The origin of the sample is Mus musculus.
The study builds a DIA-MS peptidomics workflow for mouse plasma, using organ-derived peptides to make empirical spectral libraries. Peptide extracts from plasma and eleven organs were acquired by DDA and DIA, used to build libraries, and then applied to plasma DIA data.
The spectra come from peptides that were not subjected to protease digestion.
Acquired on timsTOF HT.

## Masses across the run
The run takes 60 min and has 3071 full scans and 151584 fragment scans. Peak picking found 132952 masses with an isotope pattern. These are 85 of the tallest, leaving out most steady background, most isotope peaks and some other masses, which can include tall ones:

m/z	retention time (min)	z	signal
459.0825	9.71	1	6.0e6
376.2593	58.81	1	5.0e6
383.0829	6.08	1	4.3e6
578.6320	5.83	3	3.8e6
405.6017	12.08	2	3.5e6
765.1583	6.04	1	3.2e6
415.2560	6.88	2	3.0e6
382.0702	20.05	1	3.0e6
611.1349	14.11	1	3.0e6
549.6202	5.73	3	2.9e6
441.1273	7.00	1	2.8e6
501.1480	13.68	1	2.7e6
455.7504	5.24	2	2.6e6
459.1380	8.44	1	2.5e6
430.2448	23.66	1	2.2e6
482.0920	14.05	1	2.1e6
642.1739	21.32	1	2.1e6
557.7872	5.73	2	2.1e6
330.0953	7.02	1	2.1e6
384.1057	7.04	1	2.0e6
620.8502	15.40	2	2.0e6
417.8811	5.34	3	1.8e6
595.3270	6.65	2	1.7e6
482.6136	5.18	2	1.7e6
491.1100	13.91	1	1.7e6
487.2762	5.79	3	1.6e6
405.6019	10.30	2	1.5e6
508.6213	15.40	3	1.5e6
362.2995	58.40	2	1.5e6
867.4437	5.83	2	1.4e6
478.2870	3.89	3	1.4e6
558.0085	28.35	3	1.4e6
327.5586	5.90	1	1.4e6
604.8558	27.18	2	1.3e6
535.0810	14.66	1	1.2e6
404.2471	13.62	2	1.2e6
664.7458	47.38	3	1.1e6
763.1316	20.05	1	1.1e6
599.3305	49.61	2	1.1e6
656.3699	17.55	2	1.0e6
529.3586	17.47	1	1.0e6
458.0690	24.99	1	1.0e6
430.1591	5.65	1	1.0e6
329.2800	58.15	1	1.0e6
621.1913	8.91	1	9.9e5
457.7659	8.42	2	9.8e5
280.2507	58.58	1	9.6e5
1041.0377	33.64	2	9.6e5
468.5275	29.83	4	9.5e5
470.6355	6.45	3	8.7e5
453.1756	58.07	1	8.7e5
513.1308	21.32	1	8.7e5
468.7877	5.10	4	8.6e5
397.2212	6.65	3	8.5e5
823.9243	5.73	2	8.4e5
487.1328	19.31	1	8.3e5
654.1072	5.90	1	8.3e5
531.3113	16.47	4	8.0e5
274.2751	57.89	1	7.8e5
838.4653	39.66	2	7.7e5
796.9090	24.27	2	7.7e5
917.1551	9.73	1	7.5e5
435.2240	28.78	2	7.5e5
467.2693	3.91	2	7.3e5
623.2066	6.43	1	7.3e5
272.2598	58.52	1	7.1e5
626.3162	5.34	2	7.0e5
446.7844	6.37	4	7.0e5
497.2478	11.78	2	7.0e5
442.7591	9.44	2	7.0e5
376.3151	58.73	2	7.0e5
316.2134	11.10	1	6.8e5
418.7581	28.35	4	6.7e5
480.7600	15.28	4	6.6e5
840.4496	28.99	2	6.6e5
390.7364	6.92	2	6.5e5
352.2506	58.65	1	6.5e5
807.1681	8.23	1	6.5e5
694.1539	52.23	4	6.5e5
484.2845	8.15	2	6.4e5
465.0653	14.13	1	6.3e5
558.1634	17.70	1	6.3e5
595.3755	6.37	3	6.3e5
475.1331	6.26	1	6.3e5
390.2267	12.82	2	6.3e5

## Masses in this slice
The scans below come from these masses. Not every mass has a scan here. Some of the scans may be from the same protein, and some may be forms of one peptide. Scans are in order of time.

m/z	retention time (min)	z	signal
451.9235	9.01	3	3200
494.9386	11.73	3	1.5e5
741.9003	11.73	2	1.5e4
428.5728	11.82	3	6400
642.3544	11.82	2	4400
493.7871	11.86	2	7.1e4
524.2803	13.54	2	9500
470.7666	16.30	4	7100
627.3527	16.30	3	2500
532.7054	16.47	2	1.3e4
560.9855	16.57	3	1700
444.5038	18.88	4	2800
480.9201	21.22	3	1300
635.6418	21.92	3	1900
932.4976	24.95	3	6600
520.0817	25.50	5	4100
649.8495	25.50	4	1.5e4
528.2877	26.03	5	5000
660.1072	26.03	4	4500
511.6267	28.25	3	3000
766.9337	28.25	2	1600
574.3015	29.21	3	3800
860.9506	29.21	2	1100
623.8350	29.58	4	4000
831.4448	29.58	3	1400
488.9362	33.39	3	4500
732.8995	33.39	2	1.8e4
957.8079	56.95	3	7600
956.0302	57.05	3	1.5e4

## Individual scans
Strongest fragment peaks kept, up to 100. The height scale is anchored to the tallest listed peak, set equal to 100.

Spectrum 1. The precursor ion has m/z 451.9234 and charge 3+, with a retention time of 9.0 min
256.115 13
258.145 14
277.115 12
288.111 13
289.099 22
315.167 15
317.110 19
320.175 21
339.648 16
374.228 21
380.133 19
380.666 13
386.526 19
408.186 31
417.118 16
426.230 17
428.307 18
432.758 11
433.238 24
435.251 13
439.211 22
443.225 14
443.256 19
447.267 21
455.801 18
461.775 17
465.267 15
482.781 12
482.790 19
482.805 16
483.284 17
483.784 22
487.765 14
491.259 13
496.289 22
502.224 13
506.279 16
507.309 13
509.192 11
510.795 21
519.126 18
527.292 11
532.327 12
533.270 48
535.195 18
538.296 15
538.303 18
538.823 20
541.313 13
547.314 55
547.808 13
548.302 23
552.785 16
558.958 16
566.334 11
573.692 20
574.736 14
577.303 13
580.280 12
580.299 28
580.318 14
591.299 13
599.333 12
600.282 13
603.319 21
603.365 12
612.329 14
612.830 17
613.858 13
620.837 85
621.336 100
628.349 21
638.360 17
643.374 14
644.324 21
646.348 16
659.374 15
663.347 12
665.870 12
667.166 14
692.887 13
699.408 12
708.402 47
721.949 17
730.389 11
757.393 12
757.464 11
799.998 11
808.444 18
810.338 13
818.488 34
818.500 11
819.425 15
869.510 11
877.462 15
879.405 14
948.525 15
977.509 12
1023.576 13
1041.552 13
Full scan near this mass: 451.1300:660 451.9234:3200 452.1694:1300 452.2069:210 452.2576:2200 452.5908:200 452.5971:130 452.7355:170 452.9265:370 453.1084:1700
Leading candidate: LFEKQKFKSAQ, very strong
Matched peaks:
621.336	y10^2 13C
620.837	y10^2
708.402	y6
433.238	y4
628.349	b5-H2O
612.830	y10-NH3^2 13C
646.348	b5
538.296	y9-H2O^2
315.167	b5-NH3^2
819.425	y7-NH3
612.329	y10-NH3^2
580.318	y5
482.781	y8^2

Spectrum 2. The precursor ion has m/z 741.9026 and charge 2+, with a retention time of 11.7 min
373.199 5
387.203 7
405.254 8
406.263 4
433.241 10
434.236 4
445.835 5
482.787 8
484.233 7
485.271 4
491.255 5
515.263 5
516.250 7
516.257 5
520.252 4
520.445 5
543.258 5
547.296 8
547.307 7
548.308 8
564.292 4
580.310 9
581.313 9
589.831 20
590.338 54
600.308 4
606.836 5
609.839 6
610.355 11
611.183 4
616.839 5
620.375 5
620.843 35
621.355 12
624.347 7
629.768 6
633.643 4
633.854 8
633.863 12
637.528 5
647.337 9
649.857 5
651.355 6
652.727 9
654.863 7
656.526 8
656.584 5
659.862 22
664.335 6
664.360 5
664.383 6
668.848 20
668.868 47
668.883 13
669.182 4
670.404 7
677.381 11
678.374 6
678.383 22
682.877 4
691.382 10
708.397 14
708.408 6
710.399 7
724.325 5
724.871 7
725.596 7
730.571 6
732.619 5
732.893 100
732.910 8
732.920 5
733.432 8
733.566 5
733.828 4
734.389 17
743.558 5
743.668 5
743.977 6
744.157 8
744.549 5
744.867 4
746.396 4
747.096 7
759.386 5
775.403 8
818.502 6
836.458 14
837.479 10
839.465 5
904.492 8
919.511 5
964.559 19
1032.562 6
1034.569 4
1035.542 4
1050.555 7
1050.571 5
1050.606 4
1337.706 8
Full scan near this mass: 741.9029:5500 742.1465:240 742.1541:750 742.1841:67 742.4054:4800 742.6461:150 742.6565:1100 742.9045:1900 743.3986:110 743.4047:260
Relative to scan 1, the neutral mass is about 129.04 Da heavier. The peaks in common include scan 1's y4, y5, y6, y8^2 and y10^2. Moved by the same mass: that scan's b5 to 775.403 (b6 here).
Leading candidate: ELFEKQKFKSAQ, very strong
Matched peaks:
732.893	parent-H2O^2
668.868	b11^2
620.843	y10^2
659.862	b11-H2O^2
589.831	b9^2
964.559	y8
836.458	y7
677.381	y11^2
433.241	y4
691.382	y6-NH3
580.310	y5
581.313	b9-NH3^2
647.337	b5
482.787	y8^2
775.403	b6
624.347	b10-H2O^2
547.307	y9^2
1050.555	b8
708.408	y6
1032.562	b8-H2O

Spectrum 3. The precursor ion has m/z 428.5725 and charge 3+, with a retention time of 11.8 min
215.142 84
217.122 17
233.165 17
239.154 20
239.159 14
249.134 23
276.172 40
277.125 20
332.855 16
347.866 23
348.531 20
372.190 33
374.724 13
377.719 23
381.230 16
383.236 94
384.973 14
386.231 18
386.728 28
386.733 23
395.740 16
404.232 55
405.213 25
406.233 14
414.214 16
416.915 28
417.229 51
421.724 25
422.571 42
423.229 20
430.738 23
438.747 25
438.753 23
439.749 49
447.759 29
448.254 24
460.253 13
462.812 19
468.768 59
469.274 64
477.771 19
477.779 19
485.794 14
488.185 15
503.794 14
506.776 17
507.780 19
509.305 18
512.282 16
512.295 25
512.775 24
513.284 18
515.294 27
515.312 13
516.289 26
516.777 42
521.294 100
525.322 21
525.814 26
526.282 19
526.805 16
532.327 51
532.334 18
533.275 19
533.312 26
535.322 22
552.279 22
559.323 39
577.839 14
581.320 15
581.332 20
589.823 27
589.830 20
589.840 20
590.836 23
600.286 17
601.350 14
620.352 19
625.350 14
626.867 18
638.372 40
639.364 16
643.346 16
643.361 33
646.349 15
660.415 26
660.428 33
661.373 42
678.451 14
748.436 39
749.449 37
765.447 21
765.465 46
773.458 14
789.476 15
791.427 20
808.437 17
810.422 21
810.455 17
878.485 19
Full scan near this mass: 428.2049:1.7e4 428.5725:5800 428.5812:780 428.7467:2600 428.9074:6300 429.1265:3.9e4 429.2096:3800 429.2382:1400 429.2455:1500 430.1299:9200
Compared with scan 2, this peptide measures about 199.09 Da lighter. Shared peaks include scan 2's b9^2. Shifted by that mass, divided by the ion's charge: scan 2's y6 to 509.305 (y4 here), y8 to 765.465 (y6 here), y8^2 to 383.236 (y6^2 here), y9^2 to 447.759 (y7^2 here), y10^2 to 521.294 (y8^2 here).
Leading candidate: ELFEKQKFKS, very strong
Matched peaks:
521.294	y8^2
383.236	y6^2
215.142	a2
404.232	int(QKF)
532.327	int(KQKF)
765.465	y6
516.777	b8-H2O^2
422.571	parent-H2O^3
748.436	y6-NH3
372.190	b3-H2O
447.759	y7^2
405.213	int(FEK)
512.775	y8-NH3^2
438.753	y7-H2O^2
347.866	y8^3
589.830	b9^2
533.275	int(FEKQ)
620.352	y5-NH3
509.305	y4
217.122	y2-NH3
512.282	y8-H2O^2
581.320	b9-NH3^2
577.839	y9^2
374.724	y6-NH3^2

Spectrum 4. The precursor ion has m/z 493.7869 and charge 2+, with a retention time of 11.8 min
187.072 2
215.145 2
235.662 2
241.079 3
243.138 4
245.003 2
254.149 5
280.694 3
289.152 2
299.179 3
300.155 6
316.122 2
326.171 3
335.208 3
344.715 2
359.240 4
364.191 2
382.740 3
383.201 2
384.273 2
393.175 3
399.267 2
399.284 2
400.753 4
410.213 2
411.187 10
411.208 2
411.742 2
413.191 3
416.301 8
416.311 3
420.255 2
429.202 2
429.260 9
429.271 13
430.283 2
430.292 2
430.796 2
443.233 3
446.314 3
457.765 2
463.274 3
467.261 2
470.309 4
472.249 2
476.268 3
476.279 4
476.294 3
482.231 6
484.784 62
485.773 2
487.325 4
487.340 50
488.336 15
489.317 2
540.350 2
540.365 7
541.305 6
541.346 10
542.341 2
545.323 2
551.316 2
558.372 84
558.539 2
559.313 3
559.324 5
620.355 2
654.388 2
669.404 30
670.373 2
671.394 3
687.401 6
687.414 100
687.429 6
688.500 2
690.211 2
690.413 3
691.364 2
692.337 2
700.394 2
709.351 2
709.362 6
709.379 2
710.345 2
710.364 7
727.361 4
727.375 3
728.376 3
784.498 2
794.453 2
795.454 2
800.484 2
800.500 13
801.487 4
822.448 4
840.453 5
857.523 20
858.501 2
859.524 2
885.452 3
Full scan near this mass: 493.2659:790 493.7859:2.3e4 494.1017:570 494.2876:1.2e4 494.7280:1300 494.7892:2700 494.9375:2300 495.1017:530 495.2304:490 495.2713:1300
Leading candidate: EGLEAARLK, very strong
Matched peaks:
687.414	y6
558.372	y5
484.784	parent-H2O^2
487.340	y4
669.404	y6-H2O
857.523	y8
800.500	y7
541.346	y5-NH3
411.187	b4-H2O
429.260	y8^2
416.301	y3
300.155	b3
482.231	b5-H2O
709.362	b7-H2O
840.453	b8
400.753	y7^2
470.309	y4-NH3
822.448	b8-H2O
727.375	b7
335.208	y6-H2O^2
710.345	b7-NH3
235.662	y4-NH3^2
429.202	b4
364.191	b7^2
187.072	b2
420.255	y8-H2O^2
399.267	y3-NH3

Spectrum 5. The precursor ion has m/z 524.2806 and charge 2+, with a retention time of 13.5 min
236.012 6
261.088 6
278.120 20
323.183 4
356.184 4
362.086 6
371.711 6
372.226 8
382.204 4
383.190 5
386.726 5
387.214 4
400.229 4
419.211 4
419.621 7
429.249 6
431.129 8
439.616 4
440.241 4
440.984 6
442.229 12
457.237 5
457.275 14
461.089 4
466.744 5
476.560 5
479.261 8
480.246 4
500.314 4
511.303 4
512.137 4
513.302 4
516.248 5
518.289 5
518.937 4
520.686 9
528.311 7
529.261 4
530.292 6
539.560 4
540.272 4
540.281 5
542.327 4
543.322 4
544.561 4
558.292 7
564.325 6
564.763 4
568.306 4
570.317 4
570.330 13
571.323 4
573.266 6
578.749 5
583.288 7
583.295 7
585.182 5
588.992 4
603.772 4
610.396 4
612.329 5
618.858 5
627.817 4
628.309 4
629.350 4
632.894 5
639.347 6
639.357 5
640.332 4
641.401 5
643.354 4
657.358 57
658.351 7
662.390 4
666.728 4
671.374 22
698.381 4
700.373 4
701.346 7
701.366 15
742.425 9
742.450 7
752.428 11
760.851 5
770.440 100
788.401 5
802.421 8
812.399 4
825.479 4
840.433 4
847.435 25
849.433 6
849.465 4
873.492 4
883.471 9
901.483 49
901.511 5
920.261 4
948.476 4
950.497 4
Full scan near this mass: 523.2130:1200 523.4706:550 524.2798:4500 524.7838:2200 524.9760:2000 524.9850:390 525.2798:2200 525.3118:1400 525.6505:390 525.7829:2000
Leading candidate: VTKGAAELMQ, very strong
Matched peaks:
770.440	b8
657.358	b7
901.483	b9
847.435	y8
278.120	y2
457.275	b5
752.428	b8-H2O
883.471	b9-H2O
742.450	a8
528.311	b6
261.088	y2-NH3
639.347	b7-H2O
573.266	y5-H2O
873.492	a9
640.332	b7-NH3
948.476	y9

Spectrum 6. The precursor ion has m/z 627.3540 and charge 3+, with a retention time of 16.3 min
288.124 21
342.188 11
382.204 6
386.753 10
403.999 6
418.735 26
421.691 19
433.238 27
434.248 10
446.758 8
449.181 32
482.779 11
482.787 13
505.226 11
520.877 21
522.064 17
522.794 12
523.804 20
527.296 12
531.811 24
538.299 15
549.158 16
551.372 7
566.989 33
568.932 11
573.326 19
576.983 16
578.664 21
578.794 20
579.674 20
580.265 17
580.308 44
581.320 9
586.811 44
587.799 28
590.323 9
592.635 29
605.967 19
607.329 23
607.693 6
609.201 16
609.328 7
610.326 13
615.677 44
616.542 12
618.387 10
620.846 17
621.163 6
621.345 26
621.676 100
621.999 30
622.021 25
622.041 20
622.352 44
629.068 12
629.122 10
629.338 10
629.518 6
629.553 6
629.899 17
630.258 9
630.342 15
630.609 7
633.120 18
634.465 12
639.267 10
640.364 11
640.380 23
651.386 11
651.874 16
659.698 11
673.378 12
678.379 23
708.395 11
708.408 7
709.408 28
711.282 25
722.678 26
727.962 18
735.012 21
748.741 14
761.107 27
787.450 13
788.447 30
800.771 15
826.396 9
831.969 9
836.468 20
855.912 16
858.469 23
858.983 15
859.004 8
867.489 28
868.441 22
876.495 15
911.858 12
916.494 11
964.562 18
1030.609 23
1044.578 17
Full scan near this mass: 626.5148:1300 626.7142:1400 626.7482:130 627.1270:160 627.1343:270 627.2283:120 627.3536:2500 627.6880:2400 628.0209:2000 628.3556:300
Relative to scan 2, this peptide measures about 397.25 Da heavier. Shared peaks include that scan's y4, y5, y6, y7, y8, y8^2 and y10^2. Moved by the same mass, divided by the ion's charge: that scan's b5 to 1044.578 (b8 here), b9^2 to 788.447 (b12^2 here), b11^2 to 867.489 (b14^2 here).
Leading candidate: QLRELFEKQKFKSAQ, very strong
Matched peaks:
621.676	parent-NH3^3
580.308	y5
788.447	b12^2
867.489	b14^2
433.238	y4
418.735	y7^2
621.345	parent-H2O^3
858.469	b14-H2O^2
640.380	b5
288.124	y3-NH3
836.468	y7
964.562	y8
1044.578	b8
620.846	y10^2
858.983	b14-NH3^2
538.299	y9-H2O^2
876.495	y14^2
787.450	b6
522.794	b8^2
527.296	b4
482.779	y8^2
916.494	b7
831.969	b13^2
708.408	y6

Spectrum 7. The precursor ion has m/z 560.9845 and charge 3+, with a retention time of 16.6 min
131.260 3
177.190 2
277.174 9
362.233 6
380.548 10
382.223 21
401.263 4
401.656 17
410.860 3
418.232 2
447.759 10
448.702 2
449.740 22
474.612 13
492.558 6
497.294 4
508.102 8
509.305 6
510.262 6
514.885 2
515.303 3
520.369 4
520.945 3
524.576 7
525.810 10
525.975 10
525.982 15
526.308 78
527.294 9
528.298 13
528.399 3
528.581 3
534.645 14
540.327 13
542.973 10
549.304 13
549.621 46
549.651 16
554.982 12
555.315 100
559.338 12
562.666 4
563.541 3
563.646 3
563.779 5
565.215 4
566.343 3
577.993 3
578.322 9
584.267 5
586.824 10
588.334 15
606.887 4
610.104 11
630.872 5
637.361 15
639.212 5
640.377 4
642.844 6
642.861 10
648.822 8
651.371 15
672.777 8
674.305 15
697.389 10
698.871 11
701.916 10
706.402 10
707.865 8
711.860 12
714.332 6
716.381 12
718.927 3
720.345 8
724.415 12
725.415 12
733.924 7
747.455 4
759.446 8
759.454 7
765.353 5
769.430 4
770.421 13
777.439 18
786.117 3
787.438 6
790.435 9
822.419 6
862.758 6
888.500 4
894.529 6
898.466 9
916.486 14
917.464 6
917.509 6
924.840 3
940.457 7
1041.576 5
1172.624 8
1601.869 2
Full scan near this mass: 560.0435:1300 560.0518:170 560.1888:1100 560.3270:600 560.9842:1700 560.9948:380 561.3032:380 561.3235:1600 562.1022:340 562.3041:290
Relative to scan 6, this peptide measures about 199.11 Da lighter. Shared peaks include scan 6's b4, b5, b6 and b7. Moved by the same mass: that scan's y6 to 509.305 (y4 here), y7 to 637.361 (y5 here).
Leading candidate: QLRELFEKQKFKS, very strong
Matched peaks:
555.315	parent-NH3^3
449.740	b7-H2O^2
637.361	y5
916.486	b7
770.421	b6-NH3
554.982	parent-H2O^3
724.415	b11^2
447.759	y7^2
586.824	b9^2
527.294	b4
578.322	b9-NH3^2
898.466	b7-H2O
759.446	a6
1172.624	b9
509.305	y4
787.438	b6
510.262	b4-NH3
1041.576	y8
769.430	b6-H2O
640.377	b5
747.455	y6-H2O

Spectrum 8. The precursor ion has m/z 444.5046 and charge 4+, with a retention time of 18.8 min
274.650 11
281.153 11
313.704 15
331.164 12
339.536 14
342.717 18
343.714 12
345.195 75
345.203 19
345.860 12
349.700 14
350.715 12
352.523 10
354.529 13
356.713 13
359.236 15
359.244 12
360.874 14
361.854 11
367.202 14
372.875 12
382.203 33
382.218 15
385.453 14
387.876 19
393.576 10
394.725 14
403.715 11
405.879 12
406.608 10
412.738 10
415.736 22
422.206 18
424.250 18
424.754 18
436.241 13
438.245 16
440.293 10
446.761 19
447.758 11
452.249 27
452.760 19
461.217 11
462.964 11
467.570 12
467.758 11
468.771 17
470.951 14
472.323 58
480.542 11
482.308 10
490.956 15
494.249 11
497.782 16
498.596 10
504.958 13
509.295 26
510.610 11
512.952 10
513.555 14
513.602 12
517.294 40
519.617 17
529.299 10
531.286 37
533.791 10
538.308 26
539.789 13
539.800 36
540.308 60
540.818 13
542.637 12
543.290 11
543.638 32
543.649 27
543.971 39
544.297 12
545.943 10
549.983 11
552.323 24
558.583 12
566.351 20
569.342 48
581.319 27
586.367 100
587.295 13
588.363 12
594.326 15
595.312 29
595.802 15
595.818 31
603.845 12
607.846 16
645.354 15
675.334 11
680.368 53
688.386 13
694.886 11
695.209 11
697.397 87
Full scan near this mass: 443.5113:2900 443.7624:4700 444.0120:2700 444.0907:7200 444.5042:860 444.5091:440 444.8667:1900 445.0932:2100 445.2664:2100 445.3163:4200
Leading candidate: ARARKEYWQNLRIA, strong
Matched peaks:
586.367	y5
697.397	y6-NH3
472.323	y4
569.342	y5-NH3
531.286	b8^2
595.818	b9^2 13C
595.312	b9^2
566.351	b5-NH3
438.245	b7^2
354.529	b8^3
356.713	b6^2
359.244	y3

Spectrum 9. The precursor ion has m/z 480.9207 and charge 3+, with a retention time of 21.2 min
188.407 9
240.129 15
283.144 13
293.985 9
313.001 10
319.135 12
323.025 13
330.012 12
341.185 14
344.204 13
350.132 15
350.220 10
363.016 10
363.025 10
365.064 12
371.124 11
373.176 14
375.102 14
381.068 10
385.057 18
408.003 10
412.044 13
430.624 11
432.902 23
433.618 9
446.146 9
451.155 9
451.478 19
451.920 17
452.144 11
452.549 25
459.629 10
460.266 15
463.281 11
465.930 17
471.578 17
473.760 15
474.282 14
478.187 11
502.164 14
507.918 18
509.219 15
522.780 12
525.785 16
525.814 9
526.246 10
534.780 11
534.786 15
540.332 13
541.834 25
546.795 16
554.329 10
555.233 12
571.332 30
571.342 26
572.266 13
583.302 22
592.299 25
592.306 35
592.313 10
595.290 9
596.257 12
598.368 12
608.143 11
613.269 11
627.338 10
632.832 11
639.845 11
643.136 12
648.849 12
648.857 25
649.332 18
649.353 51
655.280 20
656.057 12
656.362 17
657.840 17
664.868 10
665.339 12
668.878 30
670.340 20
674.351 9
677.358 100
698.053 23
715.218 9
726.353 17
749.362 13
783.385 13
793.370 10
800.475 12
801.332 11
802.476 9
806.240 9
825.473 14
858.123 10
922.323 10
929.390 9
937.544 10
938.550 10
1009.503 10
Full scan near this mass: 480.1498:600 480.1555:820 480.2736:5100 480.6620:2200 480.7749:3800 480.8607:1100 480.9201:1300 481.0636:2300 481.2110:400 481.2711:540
Leading candidate: SGLDMHTKPWIR, very strong
Matched peaks:
677.358	y11^2
592.306	y9^2
571.332	y4
432.902	y10^3
583.302	y9-H2O^2
525.785	y8-H2O^2
460.266	y7-H2O^2
534.786	y8^2
373.176	b4
474.282	y3
800.475	y6
648.849	y10^2
639.845	y10-H2O^2
350.220	y5^2
937.544	y7
938.550	y7 13C

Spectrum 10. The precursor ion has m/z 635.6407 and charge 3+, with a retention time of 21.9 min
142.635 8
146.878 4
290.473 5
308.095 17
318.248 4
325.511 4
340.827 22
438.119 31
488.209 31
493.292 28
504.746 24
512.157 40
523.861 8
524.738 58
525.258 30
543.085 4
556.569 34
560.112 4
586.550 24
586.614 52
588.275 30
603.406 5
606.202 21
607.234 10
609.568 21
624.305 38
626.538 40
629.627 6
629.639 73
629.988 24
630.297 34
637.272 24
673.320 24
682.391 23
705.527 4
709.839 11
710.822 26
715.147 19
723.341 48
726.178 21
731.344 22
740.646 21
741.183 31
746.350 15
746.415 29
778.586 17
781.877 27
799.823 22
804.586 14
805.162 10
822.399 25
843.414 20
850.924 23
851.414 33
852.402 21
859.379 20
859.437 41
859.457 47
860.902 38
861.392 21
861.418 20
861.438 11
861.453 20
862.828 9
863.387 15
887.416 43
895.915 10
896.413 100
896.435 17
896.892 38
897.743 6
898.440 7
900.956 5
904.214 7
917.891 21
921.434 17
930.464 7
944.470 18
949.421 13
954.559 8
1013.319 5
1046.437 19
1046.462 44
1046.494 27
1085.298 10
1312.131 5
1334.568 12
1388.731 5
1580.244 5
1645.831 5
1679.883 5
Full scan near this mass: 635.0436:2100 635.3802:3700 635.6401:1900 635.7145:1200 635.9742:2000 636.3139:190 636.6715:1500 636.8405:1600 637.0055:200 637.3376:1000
Leading candidate: IASGRPYNPSMSRPDAW, very strong
Matched peaks:
896.413	y16^2
629.639	parent-H2O^3
1046.462	y9
887.416	y16-H2O^2
859.437	b8
860.902	y15^2
488.209	y4
710.822	y12^2
850.924	b16^2
731.344	y6
949.421	y8

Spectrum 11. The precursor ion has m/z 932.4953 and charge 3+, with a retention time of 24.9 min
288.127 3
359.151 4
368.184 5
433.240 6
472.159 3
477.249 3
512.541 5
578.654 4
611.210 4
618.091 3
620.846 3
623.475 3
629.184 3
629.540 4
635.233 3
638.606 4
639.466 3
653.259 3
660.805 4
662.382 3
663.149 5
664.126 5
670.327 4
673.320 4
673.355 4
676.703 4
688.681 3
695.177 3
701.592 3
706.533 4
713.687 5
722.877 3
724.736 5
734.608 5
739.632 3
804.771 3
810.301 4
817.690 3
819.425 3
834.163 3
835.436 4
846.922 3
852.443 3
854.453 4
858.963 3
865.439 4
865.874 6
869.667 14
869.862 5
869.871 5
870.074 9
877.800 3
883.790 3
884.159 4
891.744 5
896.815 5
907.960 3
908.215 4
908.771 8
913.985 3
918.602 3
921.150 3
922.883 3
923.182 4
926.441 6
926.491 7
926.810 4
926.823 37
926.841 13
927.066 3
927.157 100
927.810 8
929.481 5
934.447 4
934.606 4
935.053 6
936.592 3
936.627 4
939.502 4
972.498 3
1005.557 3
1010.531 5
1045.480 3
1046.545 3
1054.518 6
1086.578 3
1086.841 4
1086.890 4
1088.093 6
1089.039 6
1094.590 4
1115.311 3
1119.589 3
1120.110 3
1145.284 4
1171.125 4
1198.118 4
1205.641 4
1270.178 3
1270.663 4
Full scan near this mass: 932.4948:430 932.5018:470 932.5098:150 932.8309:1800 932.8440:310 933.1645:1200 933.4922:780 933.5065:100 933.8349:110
Leading candidate: QKEATTEQQLRELFEKQKFKSAQ, weak
Matched peaks:
927.157	parent-NH3^3 13C
926.823	parent-NH3^3
926.491	parent-H2O^3
433.240	y4
1205.641	y20^2
1270.178	y21^2
819.425	y7-NH3
1119.589	y18^2
620.846	y10^2
907.960	b15-NH3^2

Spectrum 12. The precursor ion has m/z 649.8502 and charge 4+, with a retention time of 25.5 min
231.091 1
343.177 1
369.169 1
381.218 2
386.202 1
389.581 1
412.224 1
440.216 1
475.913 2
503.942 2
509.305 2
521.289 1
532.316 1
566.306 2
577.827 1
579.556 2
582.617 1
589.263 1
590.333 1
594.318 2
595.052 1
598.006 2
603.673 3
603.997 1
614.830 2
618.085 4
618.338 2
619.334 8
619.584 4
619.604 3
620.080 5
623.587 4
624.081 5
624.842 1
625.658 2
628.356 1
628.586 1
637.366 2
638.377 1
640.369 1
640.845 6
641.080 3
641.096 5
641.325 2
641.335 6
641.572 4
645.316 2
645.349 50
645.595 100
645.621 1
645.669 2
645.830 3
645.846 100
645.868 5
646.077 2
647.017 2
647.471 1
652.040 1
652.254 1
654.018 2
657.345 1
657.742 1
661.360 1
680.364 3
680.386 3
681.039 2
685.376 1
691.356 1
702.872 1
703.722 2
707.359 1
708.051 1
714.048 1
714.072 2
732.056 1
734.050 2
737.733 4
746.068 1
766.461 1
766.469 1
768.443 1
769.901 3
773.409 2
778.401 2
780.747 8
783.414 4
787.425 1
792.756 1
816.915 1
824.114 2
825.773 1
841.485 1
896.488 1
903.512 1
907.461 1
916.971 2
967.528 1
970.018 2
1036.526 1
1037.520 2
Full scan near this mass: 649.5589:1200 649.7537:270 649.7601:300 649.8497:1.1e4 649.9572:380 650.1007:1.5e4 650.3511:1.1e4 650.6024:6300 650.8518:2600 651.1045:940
Against scan 3, this peptide measures about 1312.68 Da heavier. The peaks in common include scan 3's y4, y8^2 and y9^2.
Leading candidate: QKEATTEQQLRELFEKQKFKS, very strong
Matched peaks:
645.595	parent-NH3^4
645.349	parent-H2O^4
780.747	y19^3
737.733	y18^3
603.673	y14^3
680.364	y16^3
769.901	b13-NH3^2
654.018	b16^3
641.325	b6-H2O
509.305	y4
637.366	y5
778.401	b13^2
381.218	y3
521.289	y8^2
714.048	y17^3
896.488	y14-NH3^2
577.827	y9^2
657.345	b11^2
907.461	b15-H2O^2
386.202	b3
768.443	y12-NH3^2
440.216	b4-NH3

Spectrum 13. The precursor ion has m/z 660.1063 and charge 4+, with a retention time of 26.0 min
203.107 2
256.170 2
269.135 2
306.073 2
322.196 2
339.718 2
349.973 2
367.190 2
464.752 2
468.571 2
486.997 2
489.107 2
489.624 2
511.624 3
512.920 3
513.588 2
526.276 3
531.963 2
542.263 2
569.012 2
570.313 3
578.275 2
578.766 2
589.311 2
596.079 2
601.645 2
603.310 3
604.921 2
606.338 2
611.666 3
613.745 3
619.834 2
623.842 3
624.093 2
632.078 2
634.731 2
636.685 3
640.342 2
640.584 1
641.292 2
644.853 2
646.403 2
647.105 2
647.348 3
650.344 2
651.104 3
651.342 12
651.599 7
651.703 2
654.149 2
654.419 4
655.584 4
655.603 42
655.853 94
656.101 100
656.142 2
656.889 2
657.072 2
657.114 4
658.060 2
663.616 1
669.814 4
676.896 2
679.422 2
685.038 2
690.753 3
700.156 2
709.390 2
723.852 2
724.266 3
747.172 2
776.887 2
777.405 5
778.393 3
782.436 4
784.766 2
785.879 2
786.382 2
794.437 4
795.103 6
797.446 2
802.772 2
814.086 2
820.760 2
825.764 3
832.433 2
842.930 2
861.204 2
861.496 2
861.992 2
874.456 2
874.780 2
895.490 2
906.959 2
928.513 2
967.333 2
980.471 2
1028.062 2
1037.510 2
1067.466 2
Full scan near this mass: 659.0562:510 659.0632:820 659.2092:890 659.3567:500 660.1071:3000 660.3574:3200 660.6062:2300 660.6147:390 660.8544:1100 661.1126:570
Leading candidate: QQKEATTEQQLRELFEKQKFK, strong
Matched peaks:
656.101	parent-NH3^4 13C
655.853	parent-NH3^4
655.603	parent-H2O^4
794.437	y19^3
797.446	y12^2
861.992	y13^2 13C
596.079	y19^4
685.038	y16^3
578.275	b10-NH3^2
906.959	b15-H2O^2
861.496	y13^2
776.887	b13-H2O^2
339.718	y5^2
676.896	y10^2

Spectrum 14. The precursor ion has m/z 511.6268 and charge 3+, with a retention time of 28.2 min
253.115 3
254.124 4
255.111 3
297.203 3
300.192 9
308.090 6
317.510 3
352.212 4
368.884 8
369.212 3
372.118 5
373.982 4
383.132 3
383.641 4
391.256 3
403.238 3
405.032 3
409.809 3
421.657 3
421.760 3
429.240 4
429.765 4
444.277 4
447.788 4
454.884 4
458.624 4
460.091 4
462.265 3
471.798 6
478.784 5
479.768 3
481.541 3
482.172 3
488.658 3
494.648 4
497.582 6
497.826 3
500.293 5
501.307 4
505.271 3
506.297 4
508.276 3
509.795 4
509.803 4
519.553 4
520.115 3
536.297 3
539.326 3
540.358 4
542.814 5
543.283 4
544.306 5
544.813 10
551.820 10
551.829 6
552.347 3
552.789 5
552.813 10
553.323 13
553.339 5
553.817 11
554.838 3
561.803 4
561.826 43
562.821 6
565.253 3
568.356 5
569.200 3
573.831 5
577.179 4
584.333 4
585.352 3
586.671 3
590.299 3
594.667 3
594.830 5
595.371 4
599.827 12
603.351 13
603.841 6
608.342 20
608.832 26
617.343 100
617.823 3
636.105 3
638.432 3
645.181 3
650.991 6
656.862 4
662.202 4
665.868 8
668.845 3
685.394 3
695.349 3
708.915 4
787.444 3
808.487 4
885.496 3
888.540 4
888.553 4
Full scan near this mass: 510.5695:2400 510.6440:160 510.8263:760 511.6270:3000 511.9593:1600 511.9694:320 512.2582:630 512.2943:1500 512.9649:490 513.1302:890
Leading candidate: AARLKAYLMSQPLA, strong
Matched peaks:
617.343	b11^2
608.832	b11-NH3^2
608.342	b11-H2O^2
300.192	y3
665.868	b12^2
552.789	y10-NH3^2
544.306	b10-H2O^2
509.795	b9^2
656.862	b12-H2O^2
540.358	b5
444.277	b8^2

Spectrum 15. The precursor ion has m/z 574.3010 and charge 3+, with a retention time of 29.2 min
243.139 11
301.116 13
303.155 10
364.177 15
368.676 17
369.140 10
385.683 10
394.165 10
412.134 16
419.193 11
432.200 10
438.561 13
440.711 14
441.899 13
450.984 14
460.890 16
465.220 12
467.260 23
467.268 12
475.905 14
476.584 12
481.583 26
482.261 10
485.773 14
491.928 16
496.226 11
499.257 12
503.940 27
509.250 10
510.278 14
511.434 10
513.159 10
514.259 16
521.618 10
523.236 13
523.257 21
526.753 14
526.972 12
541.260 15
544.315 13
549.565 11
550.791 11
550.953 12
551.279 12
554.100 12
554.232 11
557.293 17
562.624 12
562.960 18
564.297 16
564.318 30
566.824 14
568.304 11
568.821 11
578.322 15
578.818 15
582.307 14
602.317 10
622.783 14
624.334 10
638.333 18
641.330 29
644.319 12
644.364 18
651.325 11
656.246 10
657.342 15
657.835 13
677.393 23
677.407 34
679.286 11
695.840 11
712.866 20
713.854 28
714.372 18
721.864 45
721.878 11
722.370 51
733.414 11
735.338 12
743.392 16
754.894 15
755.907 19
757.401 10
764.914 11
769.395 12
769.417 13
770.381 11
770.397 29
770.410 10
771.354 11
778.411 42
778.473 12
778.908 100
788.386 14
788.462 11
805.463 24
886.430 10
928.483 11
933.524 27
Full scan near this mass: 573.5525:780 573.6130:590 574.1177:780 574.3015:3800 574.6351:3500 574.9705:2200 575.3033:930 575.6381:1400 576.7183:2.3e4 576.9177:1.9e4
Leading candidate: QKEATTEQQLRELF, very strong
Matched peaks:
722.370	b12^2 13C
721.864	b12^2
778.411	b13^2
564.318	y4
641.330	b6-H2O
933.524	y7
805.463	y6
467.260	y7^2
677.393	y5
712.866	b12-H2O^2
541.260	b5-NH3
657.342	b11^2
788.386	b7
582.307	y9^2
769.395	b13-H2O^2
499.257	int(EQQL)
568.304	parent-H2O^3
771.354	b7-NH3
770.381	b7-H2O
385.683	b7-H2O^2

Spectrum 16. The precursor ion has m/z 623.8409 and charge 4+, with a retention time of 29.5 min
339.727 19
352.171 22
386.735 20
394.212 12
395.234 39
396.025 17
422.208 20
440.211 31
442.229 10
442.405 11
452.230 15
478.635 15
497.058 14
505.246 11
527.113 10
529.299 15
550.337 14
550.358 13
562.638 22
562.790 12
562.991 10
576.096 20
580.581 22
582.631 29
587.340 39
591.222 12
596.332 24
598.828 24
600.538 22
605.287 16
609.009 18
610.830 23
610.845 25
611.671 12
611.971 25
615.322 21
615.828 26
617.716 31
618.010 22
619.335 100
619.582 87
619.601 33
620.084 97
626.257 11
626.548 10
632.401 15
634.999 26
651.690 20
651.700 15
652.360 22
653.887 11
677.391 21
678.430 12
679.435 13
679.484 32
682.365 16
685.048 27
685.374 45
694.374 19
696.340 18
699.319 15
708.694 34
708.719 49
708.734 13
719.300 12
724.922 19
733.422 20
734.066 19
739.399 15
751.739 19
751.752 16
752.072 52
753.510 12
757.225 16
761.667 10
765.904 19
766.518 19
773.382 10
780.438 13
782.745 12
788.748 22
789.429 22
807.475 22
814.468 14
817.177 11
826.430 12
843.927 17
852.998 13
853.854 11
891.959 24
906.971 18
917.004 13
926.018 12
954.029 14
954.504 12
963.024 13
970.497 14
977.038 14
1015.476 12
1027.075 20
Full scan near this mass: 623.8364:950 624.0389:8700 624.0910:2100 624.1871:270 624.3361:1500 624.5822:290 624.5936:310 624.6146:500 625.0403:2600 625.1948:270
Leading candidate: [-17.0265]-QKEATTEQQLRELFEKQKFK, very strong
Matched peaks:
619.335	parent-H2O^4
619.582	parent-NH3^4
708.719	y17^3
395.234	y6-H2O^2
440.211	b4
685.048	y16^3
598.828	y9^2
807.475	y6
422.208	b4-H2O
1027.075	y16^2
733.422	y11^2
724.922	y11-NH3^2
751.739	y18^3
550.337	y4
917.004	y14-H2O^2
926.018	y14^2
782.745	b19^3
678.430	y5

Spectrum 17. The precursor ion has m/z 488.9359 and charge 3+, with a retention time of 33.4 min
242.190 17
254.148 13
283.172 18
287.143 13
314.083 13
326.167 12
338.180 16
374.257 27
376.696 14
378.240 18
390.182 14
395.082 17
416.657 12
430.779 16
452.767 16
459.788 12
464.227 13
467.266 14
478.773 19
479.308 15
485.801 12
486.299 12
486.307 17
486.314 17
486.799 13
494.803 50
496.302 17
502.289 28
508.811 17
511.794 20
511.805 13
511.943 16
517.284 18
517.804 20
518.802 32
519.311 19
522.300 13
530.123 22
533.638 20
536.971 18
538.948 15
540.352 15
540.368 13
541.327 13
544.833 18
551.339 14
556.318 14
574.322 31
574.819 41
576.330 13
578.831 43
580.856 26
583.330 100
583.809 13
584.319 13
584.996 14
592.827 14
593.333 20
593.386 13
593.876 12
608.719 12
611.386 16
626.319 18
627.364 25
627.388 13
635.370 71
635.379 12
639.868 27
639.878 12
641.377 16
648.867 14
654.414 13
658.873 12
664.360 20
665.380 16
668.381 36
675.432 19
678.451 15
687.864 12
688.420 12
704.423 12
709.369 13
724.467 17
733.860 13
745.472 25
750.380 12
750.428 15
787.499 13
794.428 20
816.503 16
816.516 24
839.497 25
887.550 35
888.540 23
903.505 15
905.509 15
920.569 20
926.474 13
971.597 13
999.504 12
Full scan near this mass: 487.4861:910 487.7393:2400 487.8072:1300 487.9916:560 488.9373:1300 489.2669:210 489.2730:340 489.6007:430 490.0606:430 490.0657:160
Leading candidate: EGLEAARLKAYLM, strong
Matched peaks:
583.330	y10^2
574.819	y10-NH3^2
668.381	y12^2
518.802	y9^2
574.322	y10-H2O^2
639.868	y11^2
511.794	b10-NH3^2
592.827	b11-H2O^2
709.369	b7-H2O

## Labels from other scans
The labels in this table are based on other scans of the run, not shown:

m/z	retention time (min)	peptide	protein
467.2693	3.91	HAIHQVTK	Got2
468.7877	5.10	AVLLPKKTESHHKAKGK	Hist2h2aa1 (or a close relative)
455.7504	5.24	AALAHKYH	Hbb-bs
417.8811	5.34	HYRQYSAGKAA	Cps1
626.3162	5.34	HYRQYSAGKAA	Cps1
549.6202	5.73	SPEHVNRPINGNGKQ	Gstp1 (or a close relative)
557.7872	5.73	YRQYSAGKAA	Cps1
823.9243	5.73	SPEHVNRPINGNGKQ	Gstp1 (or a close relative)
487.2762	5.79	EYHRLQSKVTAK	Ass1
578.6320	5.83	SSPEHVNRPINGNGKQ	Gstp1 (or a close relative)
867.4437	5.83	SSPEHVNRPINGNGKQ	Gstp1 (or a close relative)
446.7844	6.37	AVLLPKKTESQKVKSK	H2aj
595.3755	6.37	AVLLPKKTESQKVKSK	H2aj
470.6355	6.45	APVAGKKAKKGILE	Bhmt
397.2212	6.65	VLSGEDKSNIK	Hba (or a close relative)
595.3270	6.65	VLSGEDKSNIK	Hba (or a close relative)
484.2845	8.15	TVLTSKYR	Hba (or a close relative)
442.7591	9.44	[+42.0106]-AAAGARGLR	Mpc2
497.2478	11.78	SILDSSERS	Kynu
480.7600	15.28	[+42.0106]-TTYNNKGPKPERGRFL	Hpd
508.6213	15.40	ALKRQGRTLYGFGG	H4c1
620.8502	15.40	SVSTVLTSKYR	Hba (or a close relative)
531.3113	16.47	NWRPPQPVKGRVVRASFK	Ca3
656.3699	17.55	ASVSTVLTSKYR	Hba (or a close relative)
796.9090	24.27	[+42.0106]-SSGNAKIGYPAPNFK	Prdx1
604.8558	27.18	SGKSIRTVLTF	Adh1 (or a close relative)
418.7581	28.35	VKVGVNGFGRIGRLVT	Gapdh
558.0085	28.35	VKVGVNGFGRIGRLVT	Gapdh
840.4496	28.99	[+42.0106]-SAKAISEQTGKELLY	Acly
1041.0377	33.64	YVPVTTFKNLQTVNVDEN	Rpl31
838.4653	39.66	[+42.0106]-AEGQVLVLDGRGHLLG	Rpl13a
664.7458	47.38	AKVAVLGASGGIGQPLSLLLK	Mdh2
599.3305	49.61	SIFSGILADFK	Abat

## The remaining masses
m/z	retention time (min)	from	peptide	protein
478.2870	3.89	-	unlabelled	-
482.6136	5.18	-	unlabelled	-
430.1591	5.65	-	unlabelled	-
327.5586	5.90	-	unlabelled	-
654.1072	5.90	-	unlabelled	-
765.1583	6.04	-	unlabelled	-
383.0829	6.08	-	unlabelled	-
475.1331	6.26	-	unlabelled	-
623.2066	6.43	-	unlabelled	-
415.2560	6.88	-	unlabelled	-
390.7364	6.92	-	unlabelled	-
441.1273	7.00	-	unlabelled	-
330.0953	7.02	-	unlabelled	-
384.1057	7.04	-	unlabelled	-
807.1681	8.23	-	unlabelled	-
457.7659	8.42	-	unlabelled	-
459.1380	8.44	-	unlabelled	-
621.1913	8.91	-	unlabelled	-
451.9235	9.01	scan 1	LFEKQKFKSAQ	Bhmt
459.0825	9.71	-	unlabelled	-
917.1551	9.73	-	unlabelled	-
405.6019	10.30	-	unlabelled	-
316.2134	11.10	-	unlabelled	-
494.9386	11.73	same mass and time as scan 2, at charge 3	ELFEKQKFKSAQ	Bhmt
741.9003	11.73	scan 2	ELFEKQKFKSAQ	Bhmt
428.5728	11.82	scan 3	ELFEKQKFKS	Bhmt
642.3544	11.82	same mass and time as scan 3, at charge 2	ELFEKQKFKS	Bhmt
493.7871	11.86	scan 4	EGLEAARLK	Bhmt
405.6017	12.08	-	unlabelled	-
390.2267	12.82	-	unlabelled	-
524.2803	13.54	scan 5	VTKGAAELMQ	Bhmt
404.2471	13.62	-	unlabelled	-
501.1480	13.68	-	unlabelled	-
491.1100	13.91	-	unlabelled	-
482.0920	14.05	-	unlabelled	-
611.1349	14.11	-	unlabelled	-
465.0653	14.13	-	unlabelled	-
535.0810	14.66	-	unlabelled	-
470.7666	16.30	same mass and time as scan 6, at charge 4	QLRELFEKQKFKSAQ	Bhmt
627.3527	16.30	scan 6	QLRELFEKQKFKSAQ	Bhmt
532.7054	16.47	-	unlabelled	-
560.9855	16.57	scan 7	QLRELFEKQKFKS	Bhmt
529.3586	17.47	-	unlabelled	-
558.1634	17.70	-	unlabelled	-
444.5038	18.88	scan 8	ARARKEYWQNLRIA	Bhmt
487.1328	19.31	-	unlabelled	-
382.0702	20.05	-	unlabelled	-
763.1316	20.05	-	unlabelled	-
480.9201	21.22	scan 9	SGLDMHTKPWIR	Bhmt
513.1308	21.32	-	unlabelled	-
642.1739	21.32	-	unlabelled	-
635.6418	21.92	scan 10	IASGRPYNPSMSRPDAW	Bhmt
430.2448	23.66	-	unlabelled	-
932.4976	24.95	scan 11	QKEATTEQQLRELFEKQKFKSAQ (uncertain)	Bhmt, if the peptide is right
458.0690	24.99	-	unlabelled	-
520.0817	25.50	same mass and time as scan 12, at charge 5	QKEATTEQQLRELFEKQKFKS	Bhmt
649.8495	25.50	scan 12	QKEATTEQQLRELFEKQKFKS	Bhmt
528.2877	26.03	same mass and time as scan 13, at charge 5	QQKEATTEQQLRELFEKQKFK	Bhmt
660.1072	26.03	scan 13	QQKEATTEQQLRELFEKQKFK	Bhmt
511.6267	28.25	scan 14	AARLKAYLMSQPLA	Bhmt
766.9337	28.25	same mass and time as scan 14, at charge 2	AARLKAYLMSQPLA	Bhmt
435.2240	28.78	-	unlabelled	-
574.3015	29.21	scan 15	QKEATTEQQLRELF	Bhmt
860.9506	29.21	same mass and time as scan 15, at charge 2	QKEATTEQQLRELF	Bhmt
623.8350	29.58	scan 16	[-17.0265]-QKEATTEQQLRELFEKQKFK	Bhmt
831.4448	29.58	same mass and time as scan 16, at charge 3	[-17.0265]-QKEATTEQQLRELFEKQKFK	Bhmt
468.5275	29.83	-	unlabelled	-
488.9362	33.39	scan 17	EGLEAARLKAYLM	Bhmt
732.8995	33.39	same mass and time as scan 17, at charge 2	EGLEAARLKAYLM	Bhmt
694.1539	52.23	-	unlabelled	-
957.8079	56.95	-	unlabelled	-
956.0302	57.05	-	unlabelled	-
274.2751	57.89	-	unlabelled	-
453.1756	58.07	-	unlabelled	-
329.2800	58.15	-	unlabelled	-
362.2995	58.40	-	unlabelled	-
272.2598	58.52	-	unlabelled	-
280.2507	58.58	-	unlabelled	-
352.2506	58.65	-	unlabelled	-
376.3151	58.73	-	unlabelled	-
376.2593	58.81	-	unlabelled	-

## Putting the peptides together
- Scans 1, 2, 3, 4, 5, 6, 7, 8, 9, 10, 12, 13, 14, 15, 16 and 17: 16 peptides of Betaine--homocysteine S-methyltransferase 1 (Bhmt, O35490). These scans cover residues 233-250, 333-373 and 375-407 of its 407 residues. Scan 11 may belong here too.